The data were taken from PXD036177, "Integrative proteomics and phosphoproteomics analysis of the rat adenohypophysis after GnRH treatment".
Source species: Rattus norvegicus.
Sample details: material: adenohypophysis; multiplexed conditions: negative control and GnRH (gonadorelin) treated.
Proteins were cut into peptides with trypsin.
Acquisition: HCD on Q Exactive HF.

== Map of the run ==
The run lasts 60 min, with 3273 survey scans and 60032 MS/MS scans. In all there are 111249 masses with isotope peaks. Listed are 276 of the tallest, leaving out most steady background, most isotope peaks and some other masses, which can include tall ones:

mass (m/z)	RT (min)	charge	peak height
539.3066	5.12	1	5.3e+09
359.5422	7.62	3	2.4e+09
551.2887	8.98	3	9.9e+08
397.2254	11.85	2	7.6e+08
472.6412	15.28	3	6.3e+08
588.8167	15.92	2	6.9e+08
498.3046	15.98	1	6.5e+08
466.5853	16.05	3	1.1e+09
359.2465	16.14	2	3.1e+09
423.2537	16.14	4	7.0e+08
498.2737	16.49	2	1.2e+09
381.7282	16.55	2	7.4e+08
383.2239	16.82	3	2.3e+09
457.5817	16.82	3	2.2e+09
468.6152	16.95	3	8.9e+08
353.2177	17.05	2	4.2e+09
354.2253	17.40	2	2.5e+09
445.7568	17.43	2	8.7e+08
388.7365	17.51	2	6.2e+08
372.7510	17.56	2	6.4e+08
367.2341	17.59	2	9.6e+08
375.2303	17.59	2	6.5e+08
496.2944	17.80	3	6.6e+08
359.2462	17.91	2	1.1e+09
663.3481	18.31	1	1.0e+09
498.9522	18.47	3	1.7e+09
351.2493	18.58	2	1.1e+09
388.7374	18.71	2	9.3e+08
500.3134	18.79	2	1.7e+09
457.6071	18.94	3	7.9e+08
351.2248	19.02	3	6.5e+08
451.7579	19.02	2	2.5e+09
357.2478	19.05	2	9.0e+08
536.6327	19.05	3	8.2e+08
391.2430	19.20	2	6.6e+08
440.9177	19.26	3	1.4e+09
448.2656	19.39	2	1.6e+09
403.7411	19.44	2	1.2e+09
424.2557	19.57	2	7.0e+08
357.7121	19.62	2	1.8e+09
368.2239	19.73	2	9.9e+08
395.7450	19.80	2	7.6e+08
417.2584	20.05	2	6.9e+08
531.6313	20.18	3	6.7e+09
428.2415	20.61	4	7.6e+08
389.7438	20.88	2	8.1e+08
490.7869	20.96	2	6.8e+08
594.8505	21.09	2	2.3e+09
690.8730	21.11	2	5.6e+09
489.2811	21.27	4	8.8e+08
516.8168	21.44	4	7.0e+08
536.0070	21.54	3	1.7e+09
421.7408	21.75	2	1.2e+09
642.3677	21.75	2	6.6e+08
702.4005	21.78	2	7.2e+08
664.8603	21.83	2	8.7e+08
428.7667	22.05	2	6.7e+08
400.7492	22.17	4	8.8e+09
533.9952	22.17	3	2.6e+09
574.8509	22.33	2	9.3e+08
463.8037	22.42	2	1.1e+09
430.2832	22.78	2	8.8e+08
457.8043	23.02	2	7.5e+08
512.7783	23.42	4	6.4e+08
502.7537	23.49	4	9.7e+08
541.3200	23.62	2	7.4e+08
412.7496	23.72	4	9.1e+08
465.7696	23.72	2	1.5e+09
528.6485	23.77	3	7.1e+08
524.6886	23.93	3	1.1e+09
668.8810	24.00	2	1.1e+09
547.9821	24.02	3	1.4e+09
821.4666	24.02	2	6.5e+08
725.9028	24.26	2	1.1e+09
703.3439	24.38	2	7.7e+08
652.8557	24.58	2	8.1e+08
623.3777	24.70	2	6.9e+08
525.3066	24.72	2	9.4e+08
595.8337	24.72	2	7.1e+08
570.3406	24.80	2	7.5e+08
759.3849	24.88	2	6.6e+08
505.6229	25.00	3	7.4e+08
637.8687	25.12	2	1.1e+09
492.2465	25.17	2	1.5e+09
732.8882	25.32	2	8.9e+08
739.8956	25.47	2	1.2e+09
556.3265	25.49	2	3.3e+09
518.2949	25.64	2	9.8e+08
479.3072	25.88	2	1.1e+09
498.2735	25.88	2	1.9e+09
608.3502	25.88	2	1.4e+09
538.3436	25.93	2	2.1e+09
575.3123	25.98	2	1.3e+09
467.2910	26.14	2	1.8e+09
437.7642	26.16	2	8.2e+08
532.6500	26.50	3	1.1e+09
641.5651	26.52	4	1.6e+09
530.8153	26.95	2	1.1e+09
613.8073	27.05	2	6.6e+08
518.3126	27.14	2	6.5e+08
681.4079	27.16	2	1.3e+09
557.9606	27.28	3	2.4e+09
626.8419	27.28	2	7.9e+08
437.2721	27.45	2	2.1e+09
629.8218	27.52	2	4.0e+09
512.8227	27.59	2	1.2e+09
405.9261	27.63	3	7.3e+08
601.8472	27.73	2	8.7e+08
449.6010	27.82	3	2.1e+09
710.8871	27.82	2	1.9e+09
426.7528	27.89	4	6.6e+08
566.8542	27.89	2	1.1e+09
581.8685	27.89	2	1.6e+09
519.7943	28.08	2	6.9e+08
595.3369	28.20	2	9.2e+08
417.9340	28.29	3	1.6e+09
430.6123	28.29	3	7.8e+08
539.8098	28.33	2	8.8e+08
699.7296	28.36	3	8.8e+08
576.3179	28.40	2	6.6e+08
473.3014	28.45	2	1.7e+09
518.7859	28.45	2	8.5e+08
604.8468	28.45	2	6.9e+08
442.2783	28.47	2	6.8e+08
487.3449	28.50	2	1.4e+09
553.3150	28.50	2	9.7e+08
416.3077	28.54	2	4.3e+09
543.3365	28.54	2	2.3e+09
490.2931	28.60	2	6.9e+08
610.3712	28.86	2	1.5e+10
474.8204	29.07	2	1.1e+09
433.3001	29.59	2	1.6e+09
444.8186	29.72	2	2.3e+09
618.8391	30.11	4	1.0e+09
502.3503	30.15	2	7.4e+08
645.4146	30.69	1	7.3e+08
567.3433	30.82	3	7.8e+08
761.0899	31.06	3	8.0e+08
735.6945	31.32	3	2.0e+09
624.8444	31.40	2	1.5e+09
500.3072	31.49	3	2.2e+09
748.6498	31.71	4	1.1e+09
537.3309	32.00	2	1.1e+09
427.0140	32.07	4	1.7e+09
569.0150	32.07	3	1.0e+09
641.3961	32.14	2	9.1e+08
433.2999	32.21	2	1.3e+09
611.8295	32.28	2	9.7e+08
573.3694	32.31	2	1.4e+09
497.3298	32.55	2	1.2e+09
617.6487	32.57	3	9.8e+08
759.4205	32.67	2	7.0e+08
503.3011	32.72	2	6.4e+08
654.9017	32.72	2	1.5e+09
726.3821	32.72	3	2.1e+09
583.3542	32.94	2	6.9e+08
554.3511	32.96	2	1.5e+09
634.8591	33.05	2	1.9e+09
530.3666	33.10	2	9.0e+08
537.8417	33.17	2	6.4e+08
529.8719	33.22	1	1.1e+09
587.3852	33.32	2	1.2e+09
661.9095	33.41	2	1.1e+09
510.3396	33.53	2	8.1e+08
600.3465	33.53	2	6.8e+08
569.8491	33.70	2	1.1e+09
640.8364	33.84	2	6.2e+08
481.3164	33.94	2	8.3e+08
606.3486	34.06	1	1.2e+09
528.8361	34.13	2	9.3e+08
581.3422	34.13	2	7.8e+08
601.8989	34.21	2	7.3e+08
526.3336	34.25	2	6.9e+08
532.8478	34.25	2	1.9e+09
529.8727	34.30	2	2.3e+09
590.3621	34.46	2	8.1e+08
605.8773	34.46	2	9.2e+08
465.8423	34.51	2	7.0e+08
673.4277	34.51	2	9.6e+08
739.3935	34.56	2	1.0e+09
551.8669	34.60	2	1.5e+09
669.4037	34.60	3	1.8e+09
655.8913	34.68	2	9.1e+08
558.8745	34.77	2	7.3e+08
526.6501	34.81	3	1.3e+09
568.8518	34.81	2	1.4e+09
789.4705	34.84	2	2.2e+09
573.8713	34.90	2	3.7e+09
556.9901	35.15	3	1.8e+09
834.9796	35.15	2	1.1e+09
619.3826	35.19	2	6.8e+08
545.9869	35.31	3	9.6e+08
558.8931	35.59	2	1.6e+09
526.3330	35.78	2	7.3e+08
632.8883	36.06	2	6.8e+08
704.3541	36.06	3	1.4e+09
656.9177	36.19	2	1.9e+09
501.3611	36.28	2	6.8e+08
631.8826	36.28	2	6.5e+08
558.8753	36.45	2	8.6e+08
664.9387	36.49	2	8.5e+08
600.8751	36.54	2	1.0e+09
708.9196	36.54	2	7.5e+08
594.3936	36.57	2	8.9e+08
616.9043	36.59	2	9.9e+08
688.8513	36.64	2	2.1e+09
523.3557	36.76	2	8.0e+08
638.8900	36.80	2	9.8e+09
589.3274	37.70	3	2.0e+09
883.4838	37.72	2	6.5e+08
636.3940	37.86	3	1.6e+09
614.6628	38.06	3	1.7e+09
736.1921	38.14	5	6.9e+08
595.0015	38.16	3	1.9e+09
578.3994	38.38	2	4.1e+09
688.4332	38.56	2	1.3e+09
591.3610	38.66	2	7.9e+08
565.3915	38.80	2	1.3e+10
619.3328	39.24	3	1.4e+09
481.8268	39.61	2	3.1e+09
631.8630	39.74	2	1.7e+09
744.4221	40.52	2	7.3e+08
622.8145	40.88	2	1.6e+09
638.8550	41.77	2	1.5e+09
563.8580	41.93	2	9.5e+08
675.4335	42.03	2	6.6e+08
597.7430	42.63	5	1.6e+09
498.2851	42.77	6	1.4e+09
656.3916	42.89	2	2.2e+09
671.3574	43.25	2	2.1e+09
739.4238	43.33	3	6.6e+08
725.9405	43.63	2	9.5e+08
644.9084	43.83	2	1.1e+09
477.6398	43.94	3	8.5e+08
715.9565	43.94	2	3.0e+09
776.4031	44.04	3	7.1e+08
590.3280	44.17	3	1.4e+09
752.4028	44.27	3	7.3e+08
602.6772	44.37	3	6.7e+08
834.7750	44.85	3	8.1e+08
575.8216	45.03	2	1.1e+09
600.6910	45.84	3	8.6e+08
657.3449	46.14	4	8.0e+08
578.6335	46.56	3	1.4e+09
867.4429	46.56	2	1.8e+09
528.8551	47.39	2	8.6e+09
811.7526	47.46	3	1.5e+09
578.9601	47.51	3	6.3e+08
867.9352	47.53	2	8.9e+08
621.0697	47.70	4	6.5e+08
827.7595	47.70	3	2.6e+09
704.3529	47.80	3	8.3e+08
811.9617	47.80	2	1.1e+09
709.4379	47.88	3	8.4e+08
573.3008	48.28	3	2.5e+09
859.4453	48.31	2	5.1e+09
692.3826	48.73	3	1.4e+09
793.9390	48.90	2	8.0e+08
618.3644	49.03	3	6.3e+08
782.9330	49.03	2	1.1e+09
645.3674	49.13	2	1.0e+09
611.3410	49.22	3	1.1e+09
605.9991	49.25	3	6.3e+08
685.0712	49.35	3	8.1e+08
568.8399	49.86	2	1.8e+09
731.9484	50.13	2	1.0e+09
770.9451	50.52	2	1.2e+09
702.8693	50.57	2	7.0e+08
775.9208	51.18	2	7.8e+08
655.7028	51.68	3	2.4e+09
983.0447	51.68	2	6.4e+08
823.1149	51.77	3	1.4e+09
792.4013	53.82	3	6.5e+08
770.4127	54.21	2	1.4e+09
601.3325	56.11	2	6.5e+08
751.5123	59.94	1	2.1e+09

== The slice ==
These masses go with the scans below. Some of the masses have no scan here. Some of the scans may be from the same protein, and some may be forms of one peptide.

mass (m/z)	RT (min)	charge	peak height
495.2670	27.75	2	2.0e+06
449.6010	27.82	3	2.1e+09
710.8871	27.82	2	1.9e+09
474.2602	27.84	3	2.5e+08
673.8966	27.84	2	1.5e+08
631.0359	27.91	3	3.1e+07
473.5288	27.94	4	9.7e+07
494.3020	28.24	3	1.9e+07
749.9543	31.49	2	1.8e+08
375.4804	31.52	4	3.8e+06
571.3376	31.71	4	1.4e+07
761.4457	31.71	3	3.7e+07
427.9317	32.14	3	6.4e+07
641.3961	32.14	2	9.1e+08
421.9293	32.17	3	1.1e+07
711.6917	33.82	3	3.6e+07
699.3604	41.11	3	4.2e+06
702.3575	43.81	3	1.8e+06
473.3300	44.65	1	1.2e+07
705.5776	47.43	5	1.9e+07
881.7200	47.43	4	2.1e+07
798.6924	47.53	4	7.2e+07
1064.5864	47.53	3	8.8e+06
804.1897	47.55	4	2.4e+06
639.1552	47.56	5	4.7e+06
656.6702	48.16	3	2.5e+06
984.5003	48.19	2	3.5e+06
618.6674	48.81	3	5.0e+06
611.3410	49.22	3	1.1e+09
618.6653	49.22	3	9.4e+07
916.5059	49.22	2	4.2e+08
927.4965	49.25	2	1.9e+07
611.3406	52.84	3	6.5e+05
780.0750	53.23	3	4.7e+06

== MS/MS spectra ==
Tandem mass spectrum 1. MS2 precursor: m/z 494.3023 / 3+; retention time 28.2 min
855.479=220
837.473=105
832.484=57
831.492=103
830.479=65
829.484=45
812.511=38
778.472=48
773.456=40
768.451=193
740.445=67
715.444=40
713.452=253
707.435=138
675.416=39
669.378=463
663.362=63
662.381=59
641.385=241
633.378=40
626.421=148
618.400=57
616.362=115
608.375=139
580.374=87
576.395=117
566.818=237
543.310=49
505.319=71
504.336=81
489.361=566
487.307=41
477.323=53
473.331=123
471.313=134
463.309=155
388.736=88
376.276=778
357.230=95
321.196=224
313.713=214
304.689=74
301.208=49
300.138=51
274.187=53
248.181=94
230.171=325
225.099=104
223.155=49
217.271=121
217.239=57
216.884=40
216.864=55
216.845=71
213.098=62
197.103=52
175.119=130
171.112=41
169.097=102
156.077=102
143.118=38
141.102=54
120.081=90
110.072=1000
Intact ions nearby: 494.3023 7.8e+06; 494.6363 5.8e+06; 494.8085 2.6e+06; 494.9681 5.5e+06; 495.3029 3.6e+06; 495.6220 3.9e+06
Peptide matches:
* [+229.1629]-T[-18.0106]ADGIVSHLK[+229.1629], probability 0.60
* [+229.1629]-TAD[-18.0106]GIVSHLK[+229.1629], probability 0.30
Source protein: Protein disulfide-isomerase A3 (Pdia3, P11598)
Fragment assignments under the best match: immonium H (110.072), GI-CO internal (143.118), GI internal (171.112), SH-CO internal (197.103), SH internal (225.099), intact tag (230.171), y3++ (313.713), y4++ (357.230), y1 (376.276), y6++ (463.309), y2 (489.361), y3 (626.421), a5 (641.385), b5 (669.378), y4 (713.452), b6 (768.451), b7-H2O (837.473), b7 (855.479)

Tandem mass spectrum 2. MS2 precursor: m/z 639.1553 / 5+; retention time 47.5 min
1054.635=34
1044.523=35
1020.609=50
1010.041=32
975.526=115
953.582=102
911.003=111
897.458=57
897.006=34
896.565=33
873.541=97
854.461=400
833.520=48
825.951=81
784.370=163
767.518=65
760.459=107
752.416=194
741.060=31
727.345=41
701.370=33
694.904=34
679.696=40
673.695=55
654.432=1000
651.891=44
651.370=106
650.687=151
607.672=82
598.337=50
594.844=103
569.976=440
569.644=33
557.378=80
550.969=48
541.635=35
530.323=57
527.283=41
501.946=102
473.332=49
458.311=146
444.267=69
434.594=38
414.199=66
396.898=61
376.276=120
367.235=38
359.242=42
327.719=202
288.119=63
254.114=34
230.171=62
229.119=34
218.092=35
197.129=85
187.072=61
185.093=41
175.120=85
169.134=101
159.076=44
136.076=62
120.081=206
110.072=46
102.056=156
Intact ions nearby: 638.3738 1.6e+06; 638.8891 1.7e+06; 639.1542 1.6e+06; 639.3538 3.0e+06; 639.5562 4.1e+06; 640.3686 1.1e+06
Peptide matches:
* [+229.1629]-K[+229.1629]TFSHELSDFGLESTTGEIPVVAIR, probability 0.99
Source protein: Protein disulfide-isomerase A3 (Pdia3, P11598)
Fragment assignments: immonium E (102.056), immonium H (110.072), immonium F (120.081), TG internal (159.076), PV-CO internal (169.134), y1 (175.120), GE internal (187.072), PV internal (197.129), intact tag (230.171), TGE internal (288.119), y6++ (327.719), y3 (359.242), PVVA internal (367.235), b6+++ (396.898), b7+++ (434.594), y4 (458.311), b9+++ (501.946), b5++ (530.323), b10+++ (550.969), y5 (557.378), b11+++ (569.976), b6++ (594.844), b12+++ (607.672), b13+++ (650.687), y6 (654.432), b14+++ (679.696), b8++ (694.904), b9++ (752.416), y7 (767.518), b10++ (825.951), b11++ (854.461), y8 (896.565), b12++ (911.003), y9 (953.582), b13++ (975.526), b14-H2O++ (1010.041), y10 (1054.635)
Probably co-isolated: [+229.1629]-IFVNGIFIGGAADTHR, 3+, precursor 639.69. Ions: b5 (760.459), y8 (784.370), b6 (873.541), y9 (897.458), b7 (1020.609), y10 (1044.523)

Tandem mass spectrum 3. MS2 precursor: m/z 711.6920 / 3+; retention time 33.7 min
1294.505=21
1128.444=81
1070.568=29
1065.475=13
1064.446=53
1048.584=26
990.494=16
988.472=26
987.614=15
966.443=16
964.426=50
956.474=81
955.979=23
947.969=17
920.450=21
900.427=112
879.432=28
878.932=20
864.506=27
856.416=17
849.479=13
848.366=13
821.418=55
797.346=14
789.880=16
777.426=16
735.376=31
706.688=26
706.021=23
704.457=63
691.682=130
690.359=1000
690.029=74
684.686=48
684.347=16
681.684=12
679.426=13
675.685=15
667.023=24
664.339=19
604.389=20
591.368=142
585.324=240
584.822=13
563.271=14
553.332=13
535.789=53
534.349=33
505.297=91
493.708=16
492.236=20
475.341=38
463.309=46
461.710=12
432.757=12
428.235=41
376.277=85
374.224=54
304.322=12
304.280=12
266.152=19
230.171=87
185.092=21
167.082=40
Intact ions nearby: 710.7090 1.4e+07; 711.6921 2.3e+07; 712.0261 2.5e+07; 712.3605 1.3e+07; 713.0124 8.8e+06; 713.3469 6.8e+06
Peptide matches: unknown

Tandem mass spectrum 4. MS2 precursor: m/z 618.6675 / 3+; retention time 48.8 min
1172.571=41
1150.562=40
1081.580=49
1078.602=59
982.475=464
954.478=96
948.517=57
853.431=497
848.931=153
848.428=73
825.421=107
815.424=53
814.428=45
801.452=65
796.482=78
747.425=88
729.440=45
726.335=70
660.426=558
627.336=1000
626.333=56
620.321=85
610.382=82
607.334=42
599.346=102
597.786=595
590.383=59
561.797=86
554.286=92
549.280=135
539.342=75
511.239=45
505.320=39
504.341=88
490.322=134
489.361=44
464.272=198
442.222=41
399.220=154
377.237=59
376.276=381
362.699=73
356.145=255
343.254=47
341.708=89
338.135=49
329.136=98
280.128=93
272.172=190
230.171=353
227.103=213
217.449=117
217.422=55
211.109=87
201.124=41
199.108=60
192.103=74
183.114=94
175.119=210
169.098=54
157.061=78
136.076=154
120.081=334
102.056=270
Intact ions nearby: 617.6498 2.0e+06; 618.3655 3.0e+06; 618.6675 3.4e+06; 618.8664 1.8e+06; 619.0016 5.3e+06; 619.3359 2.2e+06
Peptide matches:
* [+229.1629]-FLQEYFDGNLK[+229.1629] with a sodium ion in place of a proton (+21.982 Da) (unlocalised), probability 0.90
Source protein: Protein disulfide-isomerase A3 (Pdia3, P11598)
Fragment assignments: immonium E (102.056), immonium F (120.081), immonium Y (136.076), intact tag (230.171), y1 (376.276), b1 (377.237), y5++ (399.220), y2 (489.361), b2 (490.322), y7++ (554.286), a3 (590.383), y4 (660.426), b4 (747.425)

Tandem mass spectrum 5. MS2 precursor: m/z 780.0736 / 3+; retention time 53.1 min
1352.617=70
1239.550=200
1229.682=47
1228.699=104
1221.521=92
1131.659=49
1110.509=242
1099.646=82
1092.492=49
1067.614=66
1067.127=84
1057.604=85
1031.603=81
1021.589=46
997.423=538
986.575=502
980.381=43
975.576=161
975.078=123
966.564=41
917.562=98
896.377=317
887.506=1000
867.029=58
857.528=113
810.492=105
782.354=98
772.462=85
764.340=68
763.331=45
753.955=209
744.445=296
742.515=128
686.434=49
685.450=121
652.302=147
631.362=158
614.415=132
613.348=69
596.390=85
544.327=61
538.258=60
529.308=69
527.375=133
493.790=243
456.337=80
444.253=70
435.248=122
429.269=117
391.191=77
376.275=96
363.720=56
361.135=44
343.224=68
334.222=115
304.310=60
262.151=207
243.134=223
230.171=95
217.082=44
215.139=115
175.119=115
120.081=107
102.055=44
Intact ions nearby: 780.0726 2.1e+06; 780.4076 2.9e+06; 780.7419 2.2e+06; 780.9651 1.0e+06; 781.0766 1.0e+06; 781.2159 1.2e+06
Peptide matches:
* [+229.1629]-LLASASDVLELTDENFESR, probability 0.99
Source protein: Protein disulfide-isomerase A3 (Pdia3, P11598)
Fragment assignments: immonium E (102.055), immonium F (120.081), y1 (175.119), LT internal (215.139), TD internal (217.082), intact tag (230.171), LE internal (243.134), y2 (262.151), SASD internal (361.135), y3 (391.191), b2 (456.337), b3 (527.375), y4 (538.258), b4-H2O (596.390), b4 (614.415), y5 (652.302), b5 (685.450), y6-H2O (763.331), b7 (887.506), y7 (896.377), y8-NH3 (980.381), b8 (986.575), y8 (997.423), y9-H2O (1092.492), b9 (1099.646), y9 (1110.509), y10-H2O (1221.521), b10 (1228.699), y10 (1239.550), y11 (1352.617)

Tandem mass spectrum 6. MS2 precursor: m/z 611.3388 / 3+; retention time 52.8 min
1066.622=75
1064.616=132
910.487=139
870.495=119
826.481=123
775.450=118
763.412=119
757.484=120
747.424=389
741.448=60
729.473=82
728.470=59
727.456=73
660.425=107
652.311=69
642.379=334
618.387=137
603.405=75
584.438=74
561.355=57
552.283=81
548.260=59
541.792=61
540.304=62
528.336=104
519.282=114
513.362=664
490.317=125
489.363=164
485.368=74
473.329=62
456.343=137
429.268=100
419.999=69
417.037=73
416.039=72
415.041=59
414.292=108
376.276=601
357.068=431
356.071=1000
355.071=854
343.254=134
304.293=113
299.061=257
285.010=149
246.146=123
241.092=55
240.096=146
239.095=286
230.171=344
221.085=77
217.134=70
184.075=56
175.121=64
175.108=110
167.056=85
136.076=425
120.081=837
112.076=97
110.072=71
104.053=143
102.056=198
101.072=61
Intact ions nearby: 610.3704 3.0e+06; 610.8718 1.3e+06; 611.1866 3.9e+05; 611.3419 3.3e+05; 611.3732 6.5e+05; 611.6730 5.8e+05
Relative to scan 4, the neutral mass is about 21.99 Da lighter. Recurring here: that scan's b2, b4, y1, y2 and y4.
Peptide matches:
* [+229.1629]-FLQEYFDGNLK[+229.1629], probability 0.98
Source protein: Protein disulfide-isomerase A3 (Pdia3, P11598)
Fragment assignments: immonium Q (101.072), immonium E (102.056), immonium F (120.081), immonium Y (136.076), intact tag (230.171), y1 (376.276), y2 (489.363), b2 (490.317), y3 (603.405), b3 (618.387), y4 (660.425), b4 (747.424), y5 (775.450), b5 (910.487)

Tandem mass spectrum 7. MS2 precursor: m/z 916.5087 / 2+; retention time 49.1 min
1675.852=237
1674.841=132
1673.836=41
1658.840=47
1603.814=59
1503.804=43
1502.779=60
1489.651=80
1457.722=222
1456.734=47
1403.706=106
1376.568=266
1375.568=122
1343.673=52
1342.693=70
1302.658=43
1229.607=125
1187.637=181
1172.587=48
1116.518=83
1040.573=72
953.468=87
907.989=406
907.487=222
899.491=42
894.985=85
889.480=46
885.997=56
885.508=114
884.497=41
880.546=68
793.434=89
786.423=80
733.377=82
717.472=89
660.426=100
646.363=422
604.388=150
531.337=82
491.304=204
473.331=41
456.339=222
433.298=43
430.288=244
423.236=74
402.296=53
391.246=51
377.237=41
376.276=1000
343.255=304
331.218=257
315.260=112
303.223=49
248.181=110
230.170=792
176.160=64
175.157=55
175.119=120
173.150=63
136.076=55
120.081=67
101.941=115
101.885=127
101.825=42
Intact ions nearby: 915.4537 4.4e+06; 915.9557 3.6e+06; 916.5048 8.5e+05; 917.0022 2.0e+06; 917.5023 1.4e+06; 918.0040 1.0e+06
Against scan 4, this peptide measures about 21.98 Da lighter. Shared peaks include that scan's b1, y1 and y4.
Peptide matches:
* [+229.1629]-FLQEYFDGNLK[+229.1629], probability 0.99
Source protein: Protein disulfide-isomerase A3 (Pdia3, P11598)
Fragment assignments: immonium F (120.081), immonium Y (136.076), intact tag (230.170), y1 (376.276), b1 (377.237), y4 (660.426), precursor-NH3++ (907.989), b7 (1172.587), b8 (1229.607), y9 (1342.693), b10 (1456.734)

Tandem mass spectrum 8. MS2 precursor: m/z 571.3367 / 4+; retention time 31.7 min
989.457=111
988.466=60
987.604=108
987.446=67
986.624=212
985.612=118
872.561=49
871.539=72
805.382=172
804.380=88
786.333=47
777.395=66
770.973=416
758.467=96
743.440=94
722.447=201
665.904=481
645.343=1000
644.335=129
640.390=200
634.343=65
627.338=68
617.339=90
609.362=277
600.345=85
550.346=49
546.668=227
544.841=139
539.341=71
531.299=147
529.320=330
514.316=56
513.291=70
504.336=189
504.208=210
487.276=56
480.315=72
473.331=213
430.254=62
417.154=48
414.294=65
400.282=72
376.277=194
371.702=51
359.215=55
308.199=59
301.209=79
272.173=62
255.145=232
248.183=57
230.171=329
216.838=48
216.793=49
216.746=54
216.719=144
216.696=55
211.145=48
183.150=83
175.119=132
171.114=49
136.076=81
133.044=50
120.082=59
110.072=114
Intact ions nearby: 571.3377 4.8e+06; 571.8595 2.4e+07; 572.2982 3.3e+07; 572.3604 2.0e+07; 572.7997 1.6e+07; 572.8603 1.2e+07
Peptide matches:
* [+229.1629]-EATNPPIIQ[+0.9840]EEK[+229.1629]PK[+229.1629], probability 0.99
Source protein: Protein disulfide-isomerase A3 (Pdia3, P11598)
Fragment assignments: PI-CO internal (183.150), PI internal (211.145), intact tag (230.171), PPI internal (308.199), b1 (359.215), y1 (376.277), b2 (430.254), y2 (473.331), y4++ (480.315), b3-H2O (513.291), y9+++ (514.316), b3 (531.299), y5++ (544.841), y10+++ (546.668), y6++ (609.362), b4-H2O (627.338), b4 (645.343), y7++ (665.904), y8++ (722.447), y9++ (770.973)

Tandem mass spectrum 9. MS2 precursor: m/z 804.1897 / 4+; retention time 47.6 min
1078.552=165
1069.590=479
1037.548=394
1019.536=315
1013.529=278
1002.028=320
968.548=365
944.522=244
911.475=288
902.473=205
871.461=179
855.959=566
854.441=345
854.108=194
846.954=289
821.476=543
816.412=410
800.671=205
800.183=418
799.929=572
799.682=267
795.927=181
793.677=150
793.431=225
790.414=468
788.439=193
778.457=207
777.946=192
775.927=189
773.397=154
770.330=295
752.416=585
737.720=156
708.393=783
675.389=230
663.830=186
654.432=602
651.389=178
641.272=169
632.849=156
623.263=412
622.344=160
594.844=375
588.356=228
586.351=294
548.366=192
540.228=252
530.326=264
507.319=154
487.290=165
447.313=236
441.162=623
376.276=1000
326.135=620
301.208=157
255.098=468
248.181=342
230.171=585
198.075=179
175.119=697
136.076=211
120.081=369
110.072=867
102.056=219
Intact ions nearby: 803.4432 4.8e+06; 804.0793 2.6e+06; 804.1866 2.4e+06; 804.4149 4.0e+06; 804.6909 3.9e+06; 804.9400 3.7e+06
Peptide matches:
* [+229.1629]-K[+229.1629]TFSHELSDFGLESTTGEIPVVAIR plus a sodium ion in place of a proton (+21.982 Da), site not determined, probability 0.40
* something else, probability 0.60
Source protein: Protein disulfide-isomerase A3 (Pdia3, P11598), if the peptide is right
Fragment assignments: immonium E (102.056), immonium H (110.072), immonium F (120.081), y1 (175.119), intact tag (230.171), E[+21.9819]STT internal (441.162), b5++ (530.326), b6++ (594.844), b7++ (651.389), y6 (654.432), b9++ (752.416), b17+++ (773.397), precursor-H2O++++ (799.682), precursor-NH3++++ (799.929), precursor-NH3++++ isotope (800.183), b18+++ (816.412), y16-H2O++ (846.954), b19+++ (854.108), b19+++ isotope (854.441), y16++ (855.959), y19++ (1013.529)

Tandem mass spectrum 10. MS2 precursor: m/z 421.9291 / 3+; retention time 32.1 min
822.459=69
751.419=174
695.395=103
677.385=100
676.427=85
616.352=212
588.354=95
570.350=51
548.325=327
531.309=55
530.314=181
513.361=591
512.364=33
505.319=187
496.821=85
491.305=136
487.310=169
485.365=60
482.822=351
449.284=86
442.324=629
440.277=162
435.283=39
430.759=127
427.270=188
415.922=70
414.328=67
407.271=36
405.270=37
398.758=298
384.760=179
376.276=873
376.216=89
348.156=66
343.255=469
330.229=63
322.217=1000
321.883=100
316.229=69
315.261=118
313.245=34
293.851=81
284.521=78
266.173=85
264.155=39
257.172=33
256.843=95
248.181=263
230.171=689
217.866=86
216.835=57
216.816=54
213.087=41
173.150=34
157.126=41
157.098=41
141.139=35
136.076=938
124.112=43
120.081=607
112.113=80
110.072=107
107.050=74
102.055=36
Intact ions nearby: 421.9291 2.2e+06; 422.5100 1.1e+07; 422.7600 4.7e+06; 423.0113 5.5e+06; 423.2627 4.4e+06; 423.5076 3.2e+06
Peptide matches:
* [+229.1629]-IVAYT[-18.0106]EK[+229.1629], probability 0.90
Source protein: Protein disulfide-isomerase A3 (Pdia3, P11598)
Fragment assignments: immonium E (102.055), immonium Y (136.076), T[-18.0106]E internal (213.087), intact tag (230.171), a1 (315.261), b1 (343.255), y4++ (376.216), y1 (376.276), a2 (414.328), precursor-H2O+++ (415.922), b2 (442.324), a3 (485.365), y2-H2O (487.310), y2 (505.319), b3 (513.361), y3-H2O (570.350), y3 (588.354), b4 (676.427), y4 (751.419), y5 (822.459)

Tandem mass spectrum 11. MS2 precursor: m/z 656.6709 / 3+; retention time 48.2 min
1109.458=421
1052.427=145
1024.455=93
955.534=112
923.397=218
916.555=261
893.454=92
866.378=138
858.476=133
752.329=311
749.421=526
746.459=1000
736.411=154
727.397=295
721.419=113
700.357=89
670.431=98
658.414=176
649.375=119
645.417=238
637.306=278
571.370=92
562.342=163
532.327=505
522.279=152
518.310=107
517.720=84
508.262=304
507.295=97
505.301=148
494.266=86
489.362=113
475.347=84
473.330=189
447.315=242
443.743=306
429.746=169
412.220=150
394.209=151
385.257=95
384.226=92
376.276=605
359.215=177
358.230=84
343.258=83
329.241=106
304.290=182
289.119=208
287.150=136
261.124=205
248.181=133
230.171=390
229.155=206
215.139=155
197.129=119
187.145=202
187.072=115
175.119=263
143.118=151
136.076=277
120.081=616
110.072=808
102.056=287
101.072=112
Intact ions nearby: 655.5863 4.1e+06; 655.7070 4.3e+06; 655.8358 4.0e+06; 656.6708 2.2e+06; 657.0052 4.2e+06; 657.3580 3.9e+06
Peptide matches:
* [+229.1629]-EYDDNGEGITIFRPL, probability 0.99
Source protein: Protein disulfide-isomerase A3 (Pdia3, P11598)
Fragment assignments: immonium E (102.056), immonium F (120.081), immonium Y (136.076), y2 (229.155), intact tag (230.171), b1 (359.215), y3 (385.257), TIFR internal (518.310), b2 (522.279), y4 (532.327), b3 (637.306), y5 (645.417), y6 (746.459), b4 (752.329), b5 (866.378), y8 (916.555), b6 (923.397), b8 (1109.458)

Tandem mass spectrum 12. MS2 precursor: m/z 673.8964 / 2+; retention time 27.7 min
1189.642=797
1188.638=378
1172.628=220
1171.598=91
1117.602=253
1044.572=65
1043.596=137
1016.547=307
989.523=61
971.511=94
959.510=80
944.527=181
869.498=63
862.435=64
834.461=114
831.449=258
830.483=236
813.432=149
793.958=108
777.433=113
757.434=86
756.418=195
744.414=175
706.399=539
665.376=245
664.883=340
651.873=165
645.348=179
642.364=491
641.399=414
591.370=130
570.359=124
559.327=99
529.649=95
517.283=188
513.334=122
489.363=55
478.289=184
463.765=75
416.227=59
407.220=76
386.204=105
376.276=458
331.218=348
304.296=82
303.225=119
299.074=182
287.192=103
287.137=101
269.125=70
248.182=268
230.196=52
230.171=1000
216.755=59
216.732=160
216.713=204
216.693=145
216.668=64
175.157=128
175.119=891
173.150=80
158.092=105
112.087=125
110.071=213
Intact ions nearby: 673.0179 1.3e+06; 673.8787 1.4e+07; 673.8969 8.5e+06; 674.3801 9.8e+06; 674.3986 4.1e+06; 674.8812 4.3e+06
Peptide matches:
* [+229.1629]-TFLDAGHK[+229.1629], probability 0.99
Source protein: Protein disulfide-isomerase A3 (Pdia3, P11598)
Fragment assignments: immonium H (110.071), intact tag (230.171), a1 (303.225), b1 (331.218), y1 (376.276), b2 (478.289), y2 (513.334), y3 (570.359), b3 (591.370), y4 (641.399), precursor-H2O++ (664.883), precursor-NH3++ (665.376), b4 (706.399), y5 (756.418), b5 (777.433), b6 (834.461), y6 (869.498), b7 (971.511)

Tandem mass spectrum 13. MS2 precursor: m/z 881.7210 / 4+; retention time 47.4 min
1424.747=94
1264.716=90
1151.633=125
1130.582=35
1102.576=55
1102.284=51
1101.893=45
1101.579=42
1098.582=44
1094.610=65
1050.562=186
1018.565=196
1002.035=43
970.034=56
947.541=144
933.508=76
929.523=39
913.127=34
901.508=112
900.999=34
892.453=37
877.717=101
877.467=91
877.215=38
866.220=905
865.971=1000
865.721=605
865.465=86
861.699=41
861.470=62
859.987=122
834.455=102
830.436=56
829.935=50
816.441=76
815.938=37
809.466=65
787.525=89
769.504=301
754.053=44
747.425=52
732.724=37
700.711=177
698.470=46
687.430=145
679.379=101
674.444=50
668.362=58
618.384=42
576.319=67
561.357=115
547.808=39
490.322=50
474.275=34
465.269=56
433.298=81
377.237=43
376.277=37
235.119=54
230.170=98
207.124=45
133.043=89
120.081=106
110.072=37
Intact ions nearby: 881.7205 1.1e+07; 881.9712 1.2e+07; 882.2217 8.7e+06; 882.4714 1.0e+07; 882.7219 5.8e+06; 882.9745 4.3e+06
Peptide matches:
* [+229.1629]-FIQESIFGLC[+57.0215]PHM[+15.9949]TEDNK[+229.1629]DLIQGK[+229.1629], probability 0.99
Source protein: Protein disulfide-isomerase A3 (Pdia3, P11598)
Fragment assignments: immonium H (110.072), immonium F (120.081), immonium C(cam) (133.043), intact tag (230.170), y1 (376.277), b1 (377.237), y2 (433.298), b2 (490.322), y3 (561.357), b3 (618.384), y13+++ (668.362), y4 (674.444), y8++ (687.430), y14+++ (700.711), b4 (747.425), y15+++ (754.053), y5 (787.525), y10++ (809.466), b5-H2O (816.441), b12++ (829.935), b12++ isotope (830.436), b5 (834.455), y11++ (859.987), precursor-CH4SO++++ (865.721), precursor-CH4SO++++ isotope (865.971), precursor-CH4SO++++ 2nd isotope (866.220), precursor-H2O++++ (877.215), precursor-NH3++++ (877.467), precursor-NH3++++ isotope (877.717), y12-CH4SO++ (901.508), b19+++ (913.127), b6-H2O (929.523), y12++ (933.508), b6 (947.541), y13-CH4SO++ (970.034), y13++ (1002.035), y14-CH4SO++ (1018.565), y14++ (1050.562), b7 (1094.610), y15-CH4SO++ (1098.582), y15++ (1130.582), b8 (1151.633), b9 (1264.716), b10 (1424.747)

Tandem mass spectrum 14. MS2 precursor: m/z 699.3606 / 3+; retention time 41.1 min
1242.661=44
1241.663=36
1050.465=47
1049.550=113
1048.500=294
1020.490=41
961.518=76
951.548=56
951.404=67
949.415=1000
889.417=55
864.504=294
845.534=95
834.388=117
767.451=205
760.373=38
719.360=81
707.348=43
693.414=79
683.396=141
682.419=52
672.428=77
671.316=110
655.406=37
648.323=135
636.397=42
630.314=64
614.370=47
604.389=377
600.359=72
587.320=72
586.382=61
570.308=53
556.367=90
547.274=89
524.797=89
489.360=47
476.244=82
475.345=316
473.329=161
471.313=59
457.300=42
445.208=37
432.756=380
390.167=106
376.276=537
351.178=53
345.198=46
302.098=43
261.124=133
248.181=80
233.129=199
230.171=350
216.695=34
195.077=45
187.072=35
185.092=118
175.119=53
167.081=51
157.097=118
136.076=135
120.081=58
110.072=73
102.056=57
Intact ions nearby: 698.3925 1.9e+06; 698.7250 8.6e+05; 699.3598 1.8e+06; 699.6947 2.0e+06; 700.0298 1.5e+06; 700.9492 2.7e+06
Peptide matches:
* [+229.1629]-MDATAN[+0.9840]DVPSPYEVK[+229.1629], probability 0.98
Source protein: Protein disulfide-isomerase A3 (Pdia3, P11598)
Fragment assignments: immonium E (102.056), immonium Y (136.076), PS-CO internal (157.097), PS-H2O internal (167.081), PS internal (185.092), DA internal (187.072), intact tag (230.171), PY-CO internal (233.129), PY internal (261.124), AN[+0.9840]D internal (302.098), y1 (376.276), PYE internal (390.167), y5++ (432.756), PSPY internal (445.208), y2 (475.345), y7++ (524.797), b3 (547.274), y3-H2O (586.382), y3 (604.389), b4-H2O (630.314), b4 (648.323), b5 (719.360), y4 (767.451), b6 (834.388), y5 (864.504), b7 (949.415)

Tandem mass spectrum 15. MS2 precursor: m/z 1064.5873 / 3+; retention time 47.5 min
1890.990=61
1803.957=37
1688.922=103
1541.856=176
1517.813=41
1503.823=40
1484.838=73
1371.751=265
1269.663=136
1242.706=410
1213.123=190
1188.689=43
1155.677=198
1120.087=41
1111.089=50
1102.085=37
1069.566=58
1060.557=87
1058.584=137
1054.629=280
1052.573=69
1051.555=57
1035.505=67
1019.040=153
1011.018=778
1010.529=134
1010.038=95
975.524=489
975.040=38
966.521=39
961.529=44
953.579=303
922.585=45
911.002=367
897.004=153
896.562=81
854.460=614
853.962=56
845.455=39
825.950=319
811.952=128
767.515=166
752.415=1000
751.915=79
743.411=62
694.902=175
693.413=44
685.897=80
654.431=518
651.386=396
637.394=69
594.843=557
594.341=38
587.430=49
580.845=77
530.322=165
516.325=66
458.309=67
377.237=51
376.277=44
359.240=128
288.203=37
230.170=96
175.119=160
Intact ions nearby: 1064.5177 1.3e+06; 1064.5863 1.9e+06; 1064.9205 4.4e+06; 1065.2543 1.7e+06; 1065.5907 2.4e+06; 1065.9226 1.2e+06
The same neutral mass as scan 2, in a different charge state and at about the same time. The peaks in common include that scan's y1, y3, y4, y6, y7, y8, y9 and y10.
Peptide matches:
* [+229.1629]-K[+229.1629]TFSHELSDFGLESTTGEIPVVAIR, probability 0.99
Source protein: Protein disulfide-isomerase A3 (Pdia3, P11598)
Fragment assignments: y1 (175.119), intact tag (230.170), y2 (288.203), y3 (359.240), y4 (458.309), b5++ (530.322), b1 (587.430), b6++ (594.843), b7++ (651.386), y6 (654.431), b8-H2O++ (685.897), b8++ (694.902), b9-H2O++ (743.411), b9++ (752.415), y7 (767.515), b10++ (825.950), b11-H2O++ (845.455), b11++ (854.460), y8 (896.562), b12++ (911.002), b4 (922.585), y9 (953.579), b13-H2O++ (966.521), b13++ (975.524), b14-H2O++ (1010.038), b14-NH3++ (1010.529), b14++ (1019.040), y10 (1054.629), precursor-H2O+++ (1058.584), b15-H2O++ (1060.557), b15++ (1069.566), b16-H2O++ (1111.089), b16++ (1120.087), y11 (1155.677), b6 (1188.689), b18++ (1213.123), y12 (1242.706), b19++ (1269.663), y13 (1371.751), y14 (1484.838), b9 (1503.823), y15 (1541.856), y16 (1688.922), y17 (1803.957), y18 (1890.990)

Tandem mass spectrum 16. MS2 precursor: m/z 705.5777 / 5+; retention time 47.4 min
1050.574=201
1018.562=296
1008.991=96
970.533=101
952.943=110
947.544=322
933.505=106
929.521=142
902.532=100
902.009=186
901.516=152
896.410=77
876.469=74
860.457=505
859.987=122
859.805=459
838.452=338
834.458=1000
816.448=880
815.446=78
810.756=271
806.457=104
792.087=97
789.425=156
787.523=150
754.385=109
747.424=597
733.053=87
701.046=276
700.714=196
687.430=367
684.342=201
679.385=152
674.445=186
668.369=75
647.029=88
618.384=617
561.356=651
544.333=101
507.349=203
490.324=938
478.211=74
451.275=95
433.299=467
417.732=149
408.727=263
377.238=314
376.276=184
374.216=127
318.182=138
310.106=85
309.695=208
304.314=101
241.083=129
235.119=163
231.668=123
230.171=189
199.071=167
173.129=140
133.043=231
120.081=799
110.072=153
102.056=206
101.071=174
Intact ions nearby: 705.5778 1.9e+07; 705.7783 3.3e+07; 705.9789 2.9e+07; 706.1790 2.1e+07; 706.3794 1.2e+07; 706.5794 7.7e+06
Same neutral mass as scan 13, at another charge and at about the same time. Recurring here: that scan's y4, y5, y8++, y11++, y12++, y13+++, y14++ and y14+++.
Peptide matches:
* [+229.1629]-FIQESIFGLC[+57.0215]PHM[+15.9949]TEDNK[+229.1629]DLIQGK[+229.1629], probability 0.99
Source protein: Protein disulfide-isomerase A3 (Pdia3, P11598)
Fragment assignments: immonium Q (101.071), immonium E (102.056), immonium H (110.072), immonium F (120.081), immonium C(cam) (133.043), intact tag (230.171), PH internal (235.119), IFG internal (318.182), y1 (376.276), b1 (377.238), y2 (433.299), FGLC[+57.0215] internal (478.211), b2 (490.324), y3-NH3 (544.333), y3 (561.356), b3 (618.384), y13+++ (668.369), y4 (674.445), y8++ (687.430), y14+++ (700.714), y14+++ isotope (701.046), b4 (747.424), y5 (787.523), a5 (806.457), y17+++ (810.756), b5-H2O (816.448), b5 (834.458), y11++ (859.987), b6-H2O (929.521), y12++ (933.505), b6 (947.544), y14-CH4SO++ (1018.562), y14++ (1050.574)

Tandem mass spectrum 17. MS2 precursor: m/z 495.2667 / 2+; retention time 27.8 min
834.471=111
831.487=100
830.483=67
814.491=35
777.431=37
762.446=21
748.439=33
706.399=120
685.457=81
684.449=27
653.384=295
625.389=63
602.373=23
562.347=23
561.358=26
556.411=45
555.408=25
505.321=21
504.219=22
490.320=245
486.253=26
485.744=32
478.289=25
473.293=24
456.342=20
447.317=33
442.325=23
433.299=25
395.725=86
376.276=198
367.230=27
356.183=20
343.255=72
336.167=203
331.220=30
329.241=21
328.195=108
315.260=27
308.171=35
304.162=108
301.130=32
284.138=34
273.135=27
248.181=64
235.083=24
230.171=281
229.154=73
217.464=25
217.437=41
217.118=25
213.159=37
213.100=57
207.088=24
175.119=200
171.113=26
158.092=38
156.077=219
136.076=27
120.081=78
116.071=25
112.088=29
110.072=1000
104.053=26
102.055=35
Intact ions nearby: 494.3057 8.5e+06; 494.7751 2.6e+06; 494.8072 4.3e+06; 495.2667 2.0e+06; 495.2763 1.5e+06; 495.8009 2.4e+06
Relative to scan 12, the neutral mass is about 357.26 Da lighter. The peaks in common include that scan's b1, b2, b4, b5 and b6. Moved by the same mass: that scan's y2 to 156.077 (y1 here), y3 to 213.100 (y2 here), y4 to 284.138 (y3 here).
Peptide matches:
* [+229.1629]-TFLDAGH, probability 0.95
Source protein: Protein disulfide-isomerase A3 (Pdia3, P11598)
Fragment assignments: immonium H (110.072), immonium F (120.081), y1 (156.077), y2 (213.100), intact tag (230.171), y3 (284.138), b1 (331.220), b2 (478.289), b4 (706.399), b5 (777.431), b6 (834.471)

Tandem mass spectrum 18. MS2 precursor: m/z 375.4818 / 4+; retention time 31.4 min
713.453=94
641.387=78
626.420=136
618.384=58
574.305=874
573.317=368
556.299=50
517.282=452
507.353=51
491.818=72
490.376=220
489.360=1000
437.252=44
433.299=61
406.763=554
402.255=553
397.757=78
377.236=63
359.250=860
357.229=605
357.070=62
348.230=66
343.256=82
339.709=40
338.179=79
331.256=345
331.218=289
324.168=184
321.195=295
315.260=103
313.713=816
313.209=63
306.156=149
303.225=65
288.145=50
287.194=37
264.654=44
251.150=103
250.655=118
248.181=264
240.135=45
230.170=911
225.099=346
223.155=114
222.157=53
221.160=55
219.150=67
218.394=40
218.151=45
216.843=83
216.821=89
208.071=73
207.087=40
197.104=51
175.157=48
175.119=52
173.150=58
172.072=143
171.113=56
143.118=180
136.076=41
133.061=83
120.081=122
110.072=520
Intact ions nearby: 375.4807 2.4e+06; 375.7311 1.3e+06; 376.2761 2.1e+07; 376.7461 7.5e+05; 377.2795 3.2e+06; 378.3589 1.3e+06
Peptide matches:
* [+229.1629]-TADGIVSHLK[+229.1629], probability 0.99
Source protein: Protein disulfide-isomerase A3 (Pdia3, P11598)
Fragment assignments: immonium H (110.072), GI-CO internal (143.118), GI internal (171.113), SH-CO internal (197.104), SH-H2O internal (207.087), HL-CO internal (223.155), SH internal (225.099), intact tag (230.170), HL internal (251.150), a1 (303.225), VSH-H2O internal (306.156), y3++ (313.713), VSH internal (324.168), b1 (331.218), y4++ (357.229), y1-NH3 (359.250), y5-H2O++ (397.757), b2 (402.255), y5++ (406.763), IVSH internal (437.252), y2 (489.360), y7++ (491.818), b3 (517.282), b4-H2O (556.299), b4 (574.305), y3 (626.420), y4 (713.453)

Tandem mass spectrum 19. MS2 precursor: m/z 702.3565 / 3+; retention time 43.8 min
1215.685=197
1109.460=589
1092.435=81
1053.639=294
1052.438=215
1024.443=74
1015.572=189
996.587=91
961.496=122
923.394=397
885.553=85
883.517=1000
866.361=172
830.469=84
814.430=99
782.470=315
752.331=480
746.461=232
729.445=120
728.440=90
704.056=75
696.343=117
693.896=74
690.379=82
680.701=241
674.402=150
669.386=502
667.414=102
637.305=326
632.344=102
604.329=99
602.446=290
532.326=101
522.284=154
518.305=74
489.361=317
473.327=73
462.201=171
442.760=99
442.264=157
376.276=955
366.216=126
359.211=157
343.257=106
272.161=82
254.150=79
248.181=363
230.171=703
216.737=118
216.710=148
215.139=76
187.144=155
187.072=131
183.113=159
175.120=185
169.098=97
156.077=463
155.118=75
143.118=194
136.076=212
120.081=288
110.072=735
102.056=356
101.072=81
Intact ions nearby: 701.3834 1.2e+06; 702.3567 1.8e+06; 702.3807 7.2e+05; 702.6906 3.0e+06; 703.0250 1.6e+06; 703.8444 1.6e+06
Compared with scan 11, the neutral mass is about 137.06 Da heavier. Shared peaks include scan 11's b1, b2, b3, b4, b6 and b8. Moved by the same mass: that scan's y2 to 366.216 (y3 here), y4 to 669.386 (y5 here), y5 to 782.470 (y6 here), y6 to 883.517 (y7 here).
Peptide matches:
* [+229.1629]-EYDDNGEGITIFRPLH, probability 0.99
Source protein: Protein disulfide-isomerase A3 (Pdia3, P11598)
Fragment assignments: immonium E (102.056), immonium H (110.072), immonium F (120.081), immonium Y (136.076), y1 (156.077), GE internal (187.072), IT-CO internal (187.144), IT internal (215.139), intact tag (230.171), GIT-H2O internal (254.150), GIT internal (272.161), b1 (359.211), y3 (366.216), y7++ (442.264), y9-H2O++ (518.305), b2 (522.284), b3 (637.305), y5 (669.386), b4 (752.331), y6 (782.470), y7 (883.517), b6 (923.394), a7 (1024.443), b7 (1052.438), b8-NH3 (1092.435), b8 (1109.460)

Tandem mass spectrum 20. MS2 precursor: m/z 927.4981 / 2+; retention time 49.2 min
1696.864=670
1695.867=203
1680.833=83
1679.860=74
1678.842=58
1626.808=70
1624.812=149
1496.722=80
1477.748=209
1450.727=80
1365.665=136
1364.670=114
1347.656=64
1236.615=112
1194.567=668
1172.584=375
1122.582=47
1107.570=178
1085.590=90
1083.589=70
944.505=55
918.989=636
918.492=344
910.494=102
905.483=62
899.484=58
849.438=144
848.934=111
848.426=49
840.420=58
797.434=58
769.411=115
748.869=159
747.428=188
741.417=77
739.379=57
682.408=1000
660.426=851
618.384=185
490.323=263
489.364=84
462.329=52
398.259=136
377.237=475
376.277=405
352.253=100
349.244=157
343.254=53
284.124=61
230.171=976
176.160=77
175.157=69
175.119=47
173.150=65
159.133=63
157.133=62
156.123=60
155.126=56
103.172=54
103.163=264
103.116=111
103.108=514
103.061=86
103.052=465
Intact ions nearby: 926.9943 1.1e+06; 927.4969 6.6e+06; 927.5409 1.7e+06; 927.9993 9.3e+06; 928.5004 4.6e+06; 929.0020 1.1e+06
Same neutral mass as scan 4, at another charge and at about the same time. The peaks in common include scan 4's b1, b2, b4, y1, y2 and y4.
Peptide matches:
* [+229.1629]-FLQEYFDGNLK[+229.1629] + a sodium ion in place of a proton (+21.982 Da) (site open), probability 0.90
Source protein: Protein disulfide-isomerase A3 (Pdia3, P11598)
Fragment assignments: intact tag (230.171), a1 (349.244), y1 (376.277), b1 (377.237), a2 (462.329), y2 (489.364), b2 (490.323), b3 (618.384), y4 (660.426), y10++ (739.379), b4 (747.428), y5 (797.434), b5 (910.494), precursor-H2O++ (918.492), precursor-NH3++ (918.989), y6 (944.505), y7 (1107.570), b7 (1194.567), y8 (1236.615), y9-NH3 (1347.656), y9 (1364.670), y9 isotope (1365.665), y10 (1477.748)

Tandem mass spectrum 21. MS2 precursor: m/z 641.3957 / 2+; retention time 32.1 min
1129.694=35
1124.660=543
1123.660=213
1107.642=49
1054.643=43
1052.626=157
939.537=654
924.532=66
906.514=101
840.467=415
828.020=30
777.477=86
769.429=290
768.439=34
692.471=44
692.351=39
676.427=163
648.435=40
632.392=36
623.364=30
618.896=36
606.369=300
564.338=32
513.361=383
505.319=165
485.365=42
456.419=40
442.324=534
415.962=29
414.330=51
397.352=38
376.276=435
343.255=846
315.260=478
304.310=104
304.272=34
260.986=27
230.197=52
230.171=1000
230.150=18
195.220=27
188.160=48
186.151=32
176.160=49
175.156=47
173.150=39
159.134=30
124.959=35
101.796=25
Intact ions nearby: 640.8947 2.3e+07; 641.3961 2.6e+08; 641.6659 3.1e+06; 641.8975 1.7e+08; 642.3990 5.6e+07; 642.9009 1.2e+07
Compared with scan 10, the neutral mass is about 18.01 Da heavier. The peaks in common include that scan's b1, b2, b3, b4, y1 and y2. Moved by the same mass: scan 10's y3 to 606.369, y4 to 769.429, y5 to 840.467.
Peptide matches:
* [+229.1629]-IVAYTEK[+229.1629], probability 0.99
Source protein: Protein disulfide-isomerase A3 (Pdia3, P11598)
Fragment assignments: intact tag (230.171), a1 (315.260), b1 (343.255), y1 (376.276), a2 (414.330), b2 (442.324), a3 (485.365), y2 (505.319), b3 (513.361), y3 (606.369), precursor-H2O++ (632.392), b4 (676.427), y4 (769.429), b5 (777.477), y5 (840.467), b6 (906.514), y6 (939.537)

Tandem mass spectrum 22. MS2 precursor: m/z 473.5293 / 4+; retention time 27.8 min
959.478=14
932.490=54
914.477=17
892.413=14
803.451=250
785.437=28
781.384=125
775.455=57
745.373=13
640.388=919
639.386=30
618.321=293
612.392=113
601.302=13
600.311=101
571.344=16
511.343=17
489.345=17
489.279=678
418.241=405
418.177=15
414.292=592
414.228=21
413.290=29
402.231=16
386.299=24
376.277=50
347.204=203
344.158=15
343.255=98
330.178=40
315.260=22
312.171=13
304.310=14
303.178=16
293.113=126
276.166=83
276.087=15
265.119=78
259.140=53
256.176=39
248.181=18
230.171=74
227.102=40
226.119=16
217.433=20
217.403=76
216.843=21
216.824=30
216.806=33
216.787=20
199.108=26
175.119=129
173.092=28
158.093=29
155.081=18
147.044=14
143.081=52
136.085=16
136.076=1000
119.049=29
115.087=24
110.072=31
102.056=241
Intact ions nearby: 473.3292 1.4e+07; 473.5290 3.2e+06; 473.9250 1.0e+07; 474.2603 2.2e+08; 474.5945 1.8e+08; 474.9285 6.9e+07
Peptide matches:
* [+229.1629]-LAPEYEAAATRLK[+229.1629], probability 0.90
Source protein: Protein disulfide-isomerase A3 (Pdia3, P11598)
Fragment assignments: immonium E (102.056), AA-CO internal (115.087), immonium Y (136.076), AA internal (143.081), AT-H2O internal (155.081), AT internal (173.092), PE-CO internal (199.108), PE internal (227.102), intact tag (230.171), EY-CO internal (265.119), EY internal (293.113), a1 (315.260), b1 (343.255), y1 (376.277), a2 (386.299), b2 (414.292), b3 (511.343), a4 (612.392), b4 (640.388), a5 (775.455), b5-H2O (785.437), b5 (803.451), b6-H2O (914.477), b6 (932.490)

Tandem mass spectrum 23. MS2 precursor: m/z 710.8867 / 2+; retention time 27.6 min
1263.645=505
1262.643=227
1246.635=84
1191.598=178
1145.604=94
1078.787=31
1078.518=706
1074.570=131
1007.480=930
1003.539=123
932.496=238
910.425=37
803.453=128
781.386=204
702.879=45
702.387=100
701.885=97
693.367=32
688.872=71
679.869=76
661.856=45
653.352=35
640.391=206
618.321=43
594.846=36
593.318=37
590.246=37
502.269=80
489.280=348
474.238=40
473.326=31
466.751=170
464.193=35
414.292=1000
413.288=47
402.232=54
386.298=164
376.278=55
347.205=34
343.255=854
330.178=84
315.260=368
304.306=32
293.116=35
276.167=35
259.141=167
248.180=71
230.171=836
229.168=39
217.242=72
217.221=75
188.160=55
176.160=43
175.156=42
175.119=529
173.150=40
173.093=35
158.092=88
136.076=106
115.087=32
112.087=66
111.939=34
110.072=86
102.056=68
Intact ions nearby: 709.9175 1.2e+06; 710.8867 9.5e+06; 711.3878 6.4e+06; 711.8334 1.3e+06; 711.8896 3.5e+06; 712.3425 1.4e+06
Relative to scan 22, the neutral mass is about 470.33 Da lighter. Recurring here: scan 22's b1, b2, b4, b5 and b6.
Peptide matches:
* [+229.1629]-LAPEYEAAATR, probability 0.99
Source protein: Protein disulfide-isomerase A3 (Pdia3, P11598)
Fragment assignments: immonium E (102.056), immonium R-NH3 (112.087), immonium Y (136.076), y1-NH3 (158.092), AT internal (173.093), y1 (175.119), intact tag (230.171), y2-NH3 (259.141), y2 (276.167), EY internal (293.116), a1 (315.260), y3-NH3 (330.178), b1 (343.255), y3 (347.205), a2 (386.298), b2 (414.292), y5 (489.280), PEYEA internal (590.246), y6 (618.321), b4 (640.391), precursor-H2O++ (701.885), precursor-H2O++ isotope (702.387), y7 (781.386), b5 (803.453), y8 (910.425), b6 (932.496), b7 (1003.539), y9 (1007.480), b8 (1074.570), y10 (1078.518), b9 (1145.604)

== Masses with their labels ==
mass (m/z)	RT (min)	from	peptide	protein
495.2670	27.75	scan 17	[+229.1629]-TFLDAGH	Pdia3
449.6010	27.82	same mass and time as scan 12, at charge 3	[+229.1629]-TFLDAGHK[+229.1629]	Pdia3
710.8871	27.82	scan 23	[+229.1629]-LAPEYEAAATR	Pdia3
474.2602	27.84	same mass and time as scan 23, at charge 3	[+229.1629]-LAPEYEAAATR	Pdia3
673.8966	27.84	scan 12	[+229.1629]-TFLDAGHK[+229.1629]	Pdia3
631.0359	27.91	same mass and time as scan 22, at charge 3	[+229.1629]-LAPEYEAAATRLK[+229.1629]	Pdia3
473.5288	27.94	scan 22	[+229.1629]-LAPEYEAAATRLK[+229.1629]	Pdia3
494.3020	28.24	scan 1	[+229.1629]-T[-18.0106]ADGIVSHLK[+229.1629] (site uncertain)	Pdia3
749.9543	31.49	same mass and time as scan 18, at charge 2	[+229.1629]-TADGIVSHLK[+229.1629]	Pdia3
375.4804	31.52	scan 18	[+229.1629]-TADGIVSHLK[+229.1629]	Pdia3
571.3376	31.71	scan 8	[+229.1629]-EATNPPIIQ[+0.9840]EEK[+229.1629]PK[+229.1629]	Pdia3
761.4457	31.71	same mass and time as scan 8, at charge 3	[+229.1629]-EATNPPIIQ[+0.9840]EEK[+229.1629]PK[+229.1629]	Pdia3
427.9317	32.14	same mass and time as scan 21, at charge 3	[+229.1629]-IVAYTEK[+229.1629]	Pdia3
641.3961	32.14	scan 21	[+229.1629]-IVAYTEK[+229.1629]	Pdia3
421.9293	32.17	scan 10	[+229.1629]-IVAYT[-18.0106]EK[+229.1629]	Pdia3
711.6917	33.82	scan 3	not assigned	-
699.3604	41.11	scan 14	[+229.1629]-MDATAN[+0.9840]DVPSPYEVK[+229.1629]	Pdia3
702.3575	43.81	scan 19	[+229.1629]-EYDDNGEGITIFRPLH	Pdia3
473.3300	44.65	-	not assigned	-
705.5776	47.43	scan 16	[+229.1629]-FIQESIFGLC[+57.0215]PHM[+15.9949]TEDNK[+229.1629]DLIQGK[+229.1629]	Pdia3
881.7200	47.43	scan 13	[+229.1629]-FIQESIFGLC[+57.0215]PHM[+15.9949]TEDNK[+229.1629]DLIQGK[+229.1629]	Pdia3
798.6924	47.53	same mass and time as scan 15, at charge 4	[+229.1629]-K[+229.1629]TFSHELSDFGLESTTGEIPVVAIR	Pdia3
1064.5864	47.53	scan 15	[+229.1629]-K[+229.1629]TFSHELSDFGLESTTGEIPVVAIR	Pdia3
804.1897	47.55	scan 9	[+229.1629]-K[+229.1629]TFSHELSDFGLESTTGEIPVVAIR with a sodium ion in place of a proton (+21.982 Da); the site is not settled (only a guess)	Pdia3, if the peptide is right
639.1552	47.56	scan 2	[+229.1629]-K[+229.1629]TFSHELSDFGLESTTGEIPVVAIR	Pdia3
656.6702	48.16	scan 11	[+229.1629]-EYDDNGEGITIFRPL	Pdia3
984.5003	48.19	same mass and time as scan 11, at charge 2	[+229.1629]-EYDDNGEGITIFRPL	Pdia3
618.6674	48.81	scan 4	[+229.1629]-FLQEYFDGNLK[+229.1629], carrying a sodium ion in place of a proton (+21.982 Da) at an undetermined site	Pdia3
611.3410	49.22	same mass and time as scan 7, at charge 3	[+229.1629]-FLQEYFDGNLK[+229.1629]	Pdia3
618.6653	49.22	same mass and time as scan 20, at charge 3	[+229.1629]-FLQEYFDGNLK[+229.1629] and a sodium ion in place of a proton (+21.982 Da), position not fixed by the fragments	Pdia3
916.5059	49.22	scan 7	[+229.1629]-FLQEYFDGNLK[+229.1629]	Pdia3
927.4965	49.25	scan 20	[+229.1629]-FLQEYFDGNLK[+229.1629] and a sodium ion in place of a proton (+21.982 Da), position not fixed by the fragments	Pdia3
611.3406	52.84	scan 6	[+229.1629]-FLQEYFDGNLK[+229.1629]	Pdia3
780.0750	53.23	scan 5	[+229.1629]-LLASASDVLELTDENFESR	Pdia3

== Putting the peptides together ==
- Scans 1, 2, 4, 5, 6, 7, 8, 10, 11, 12, 13, 14, 15, 16, 17, 18, 19, 20, 21, 22 and 23: 14 peptides of Protein disulfide-isomerase A3 (Pdia3, P11598). These scans cover residues 20-38, 63-75, 120-129, 195-210, 219-225, 235-258, 289-296, 305-329, 352-362, 434-448 and 483-496 of its 505 residues. Scan 9 may belong here too.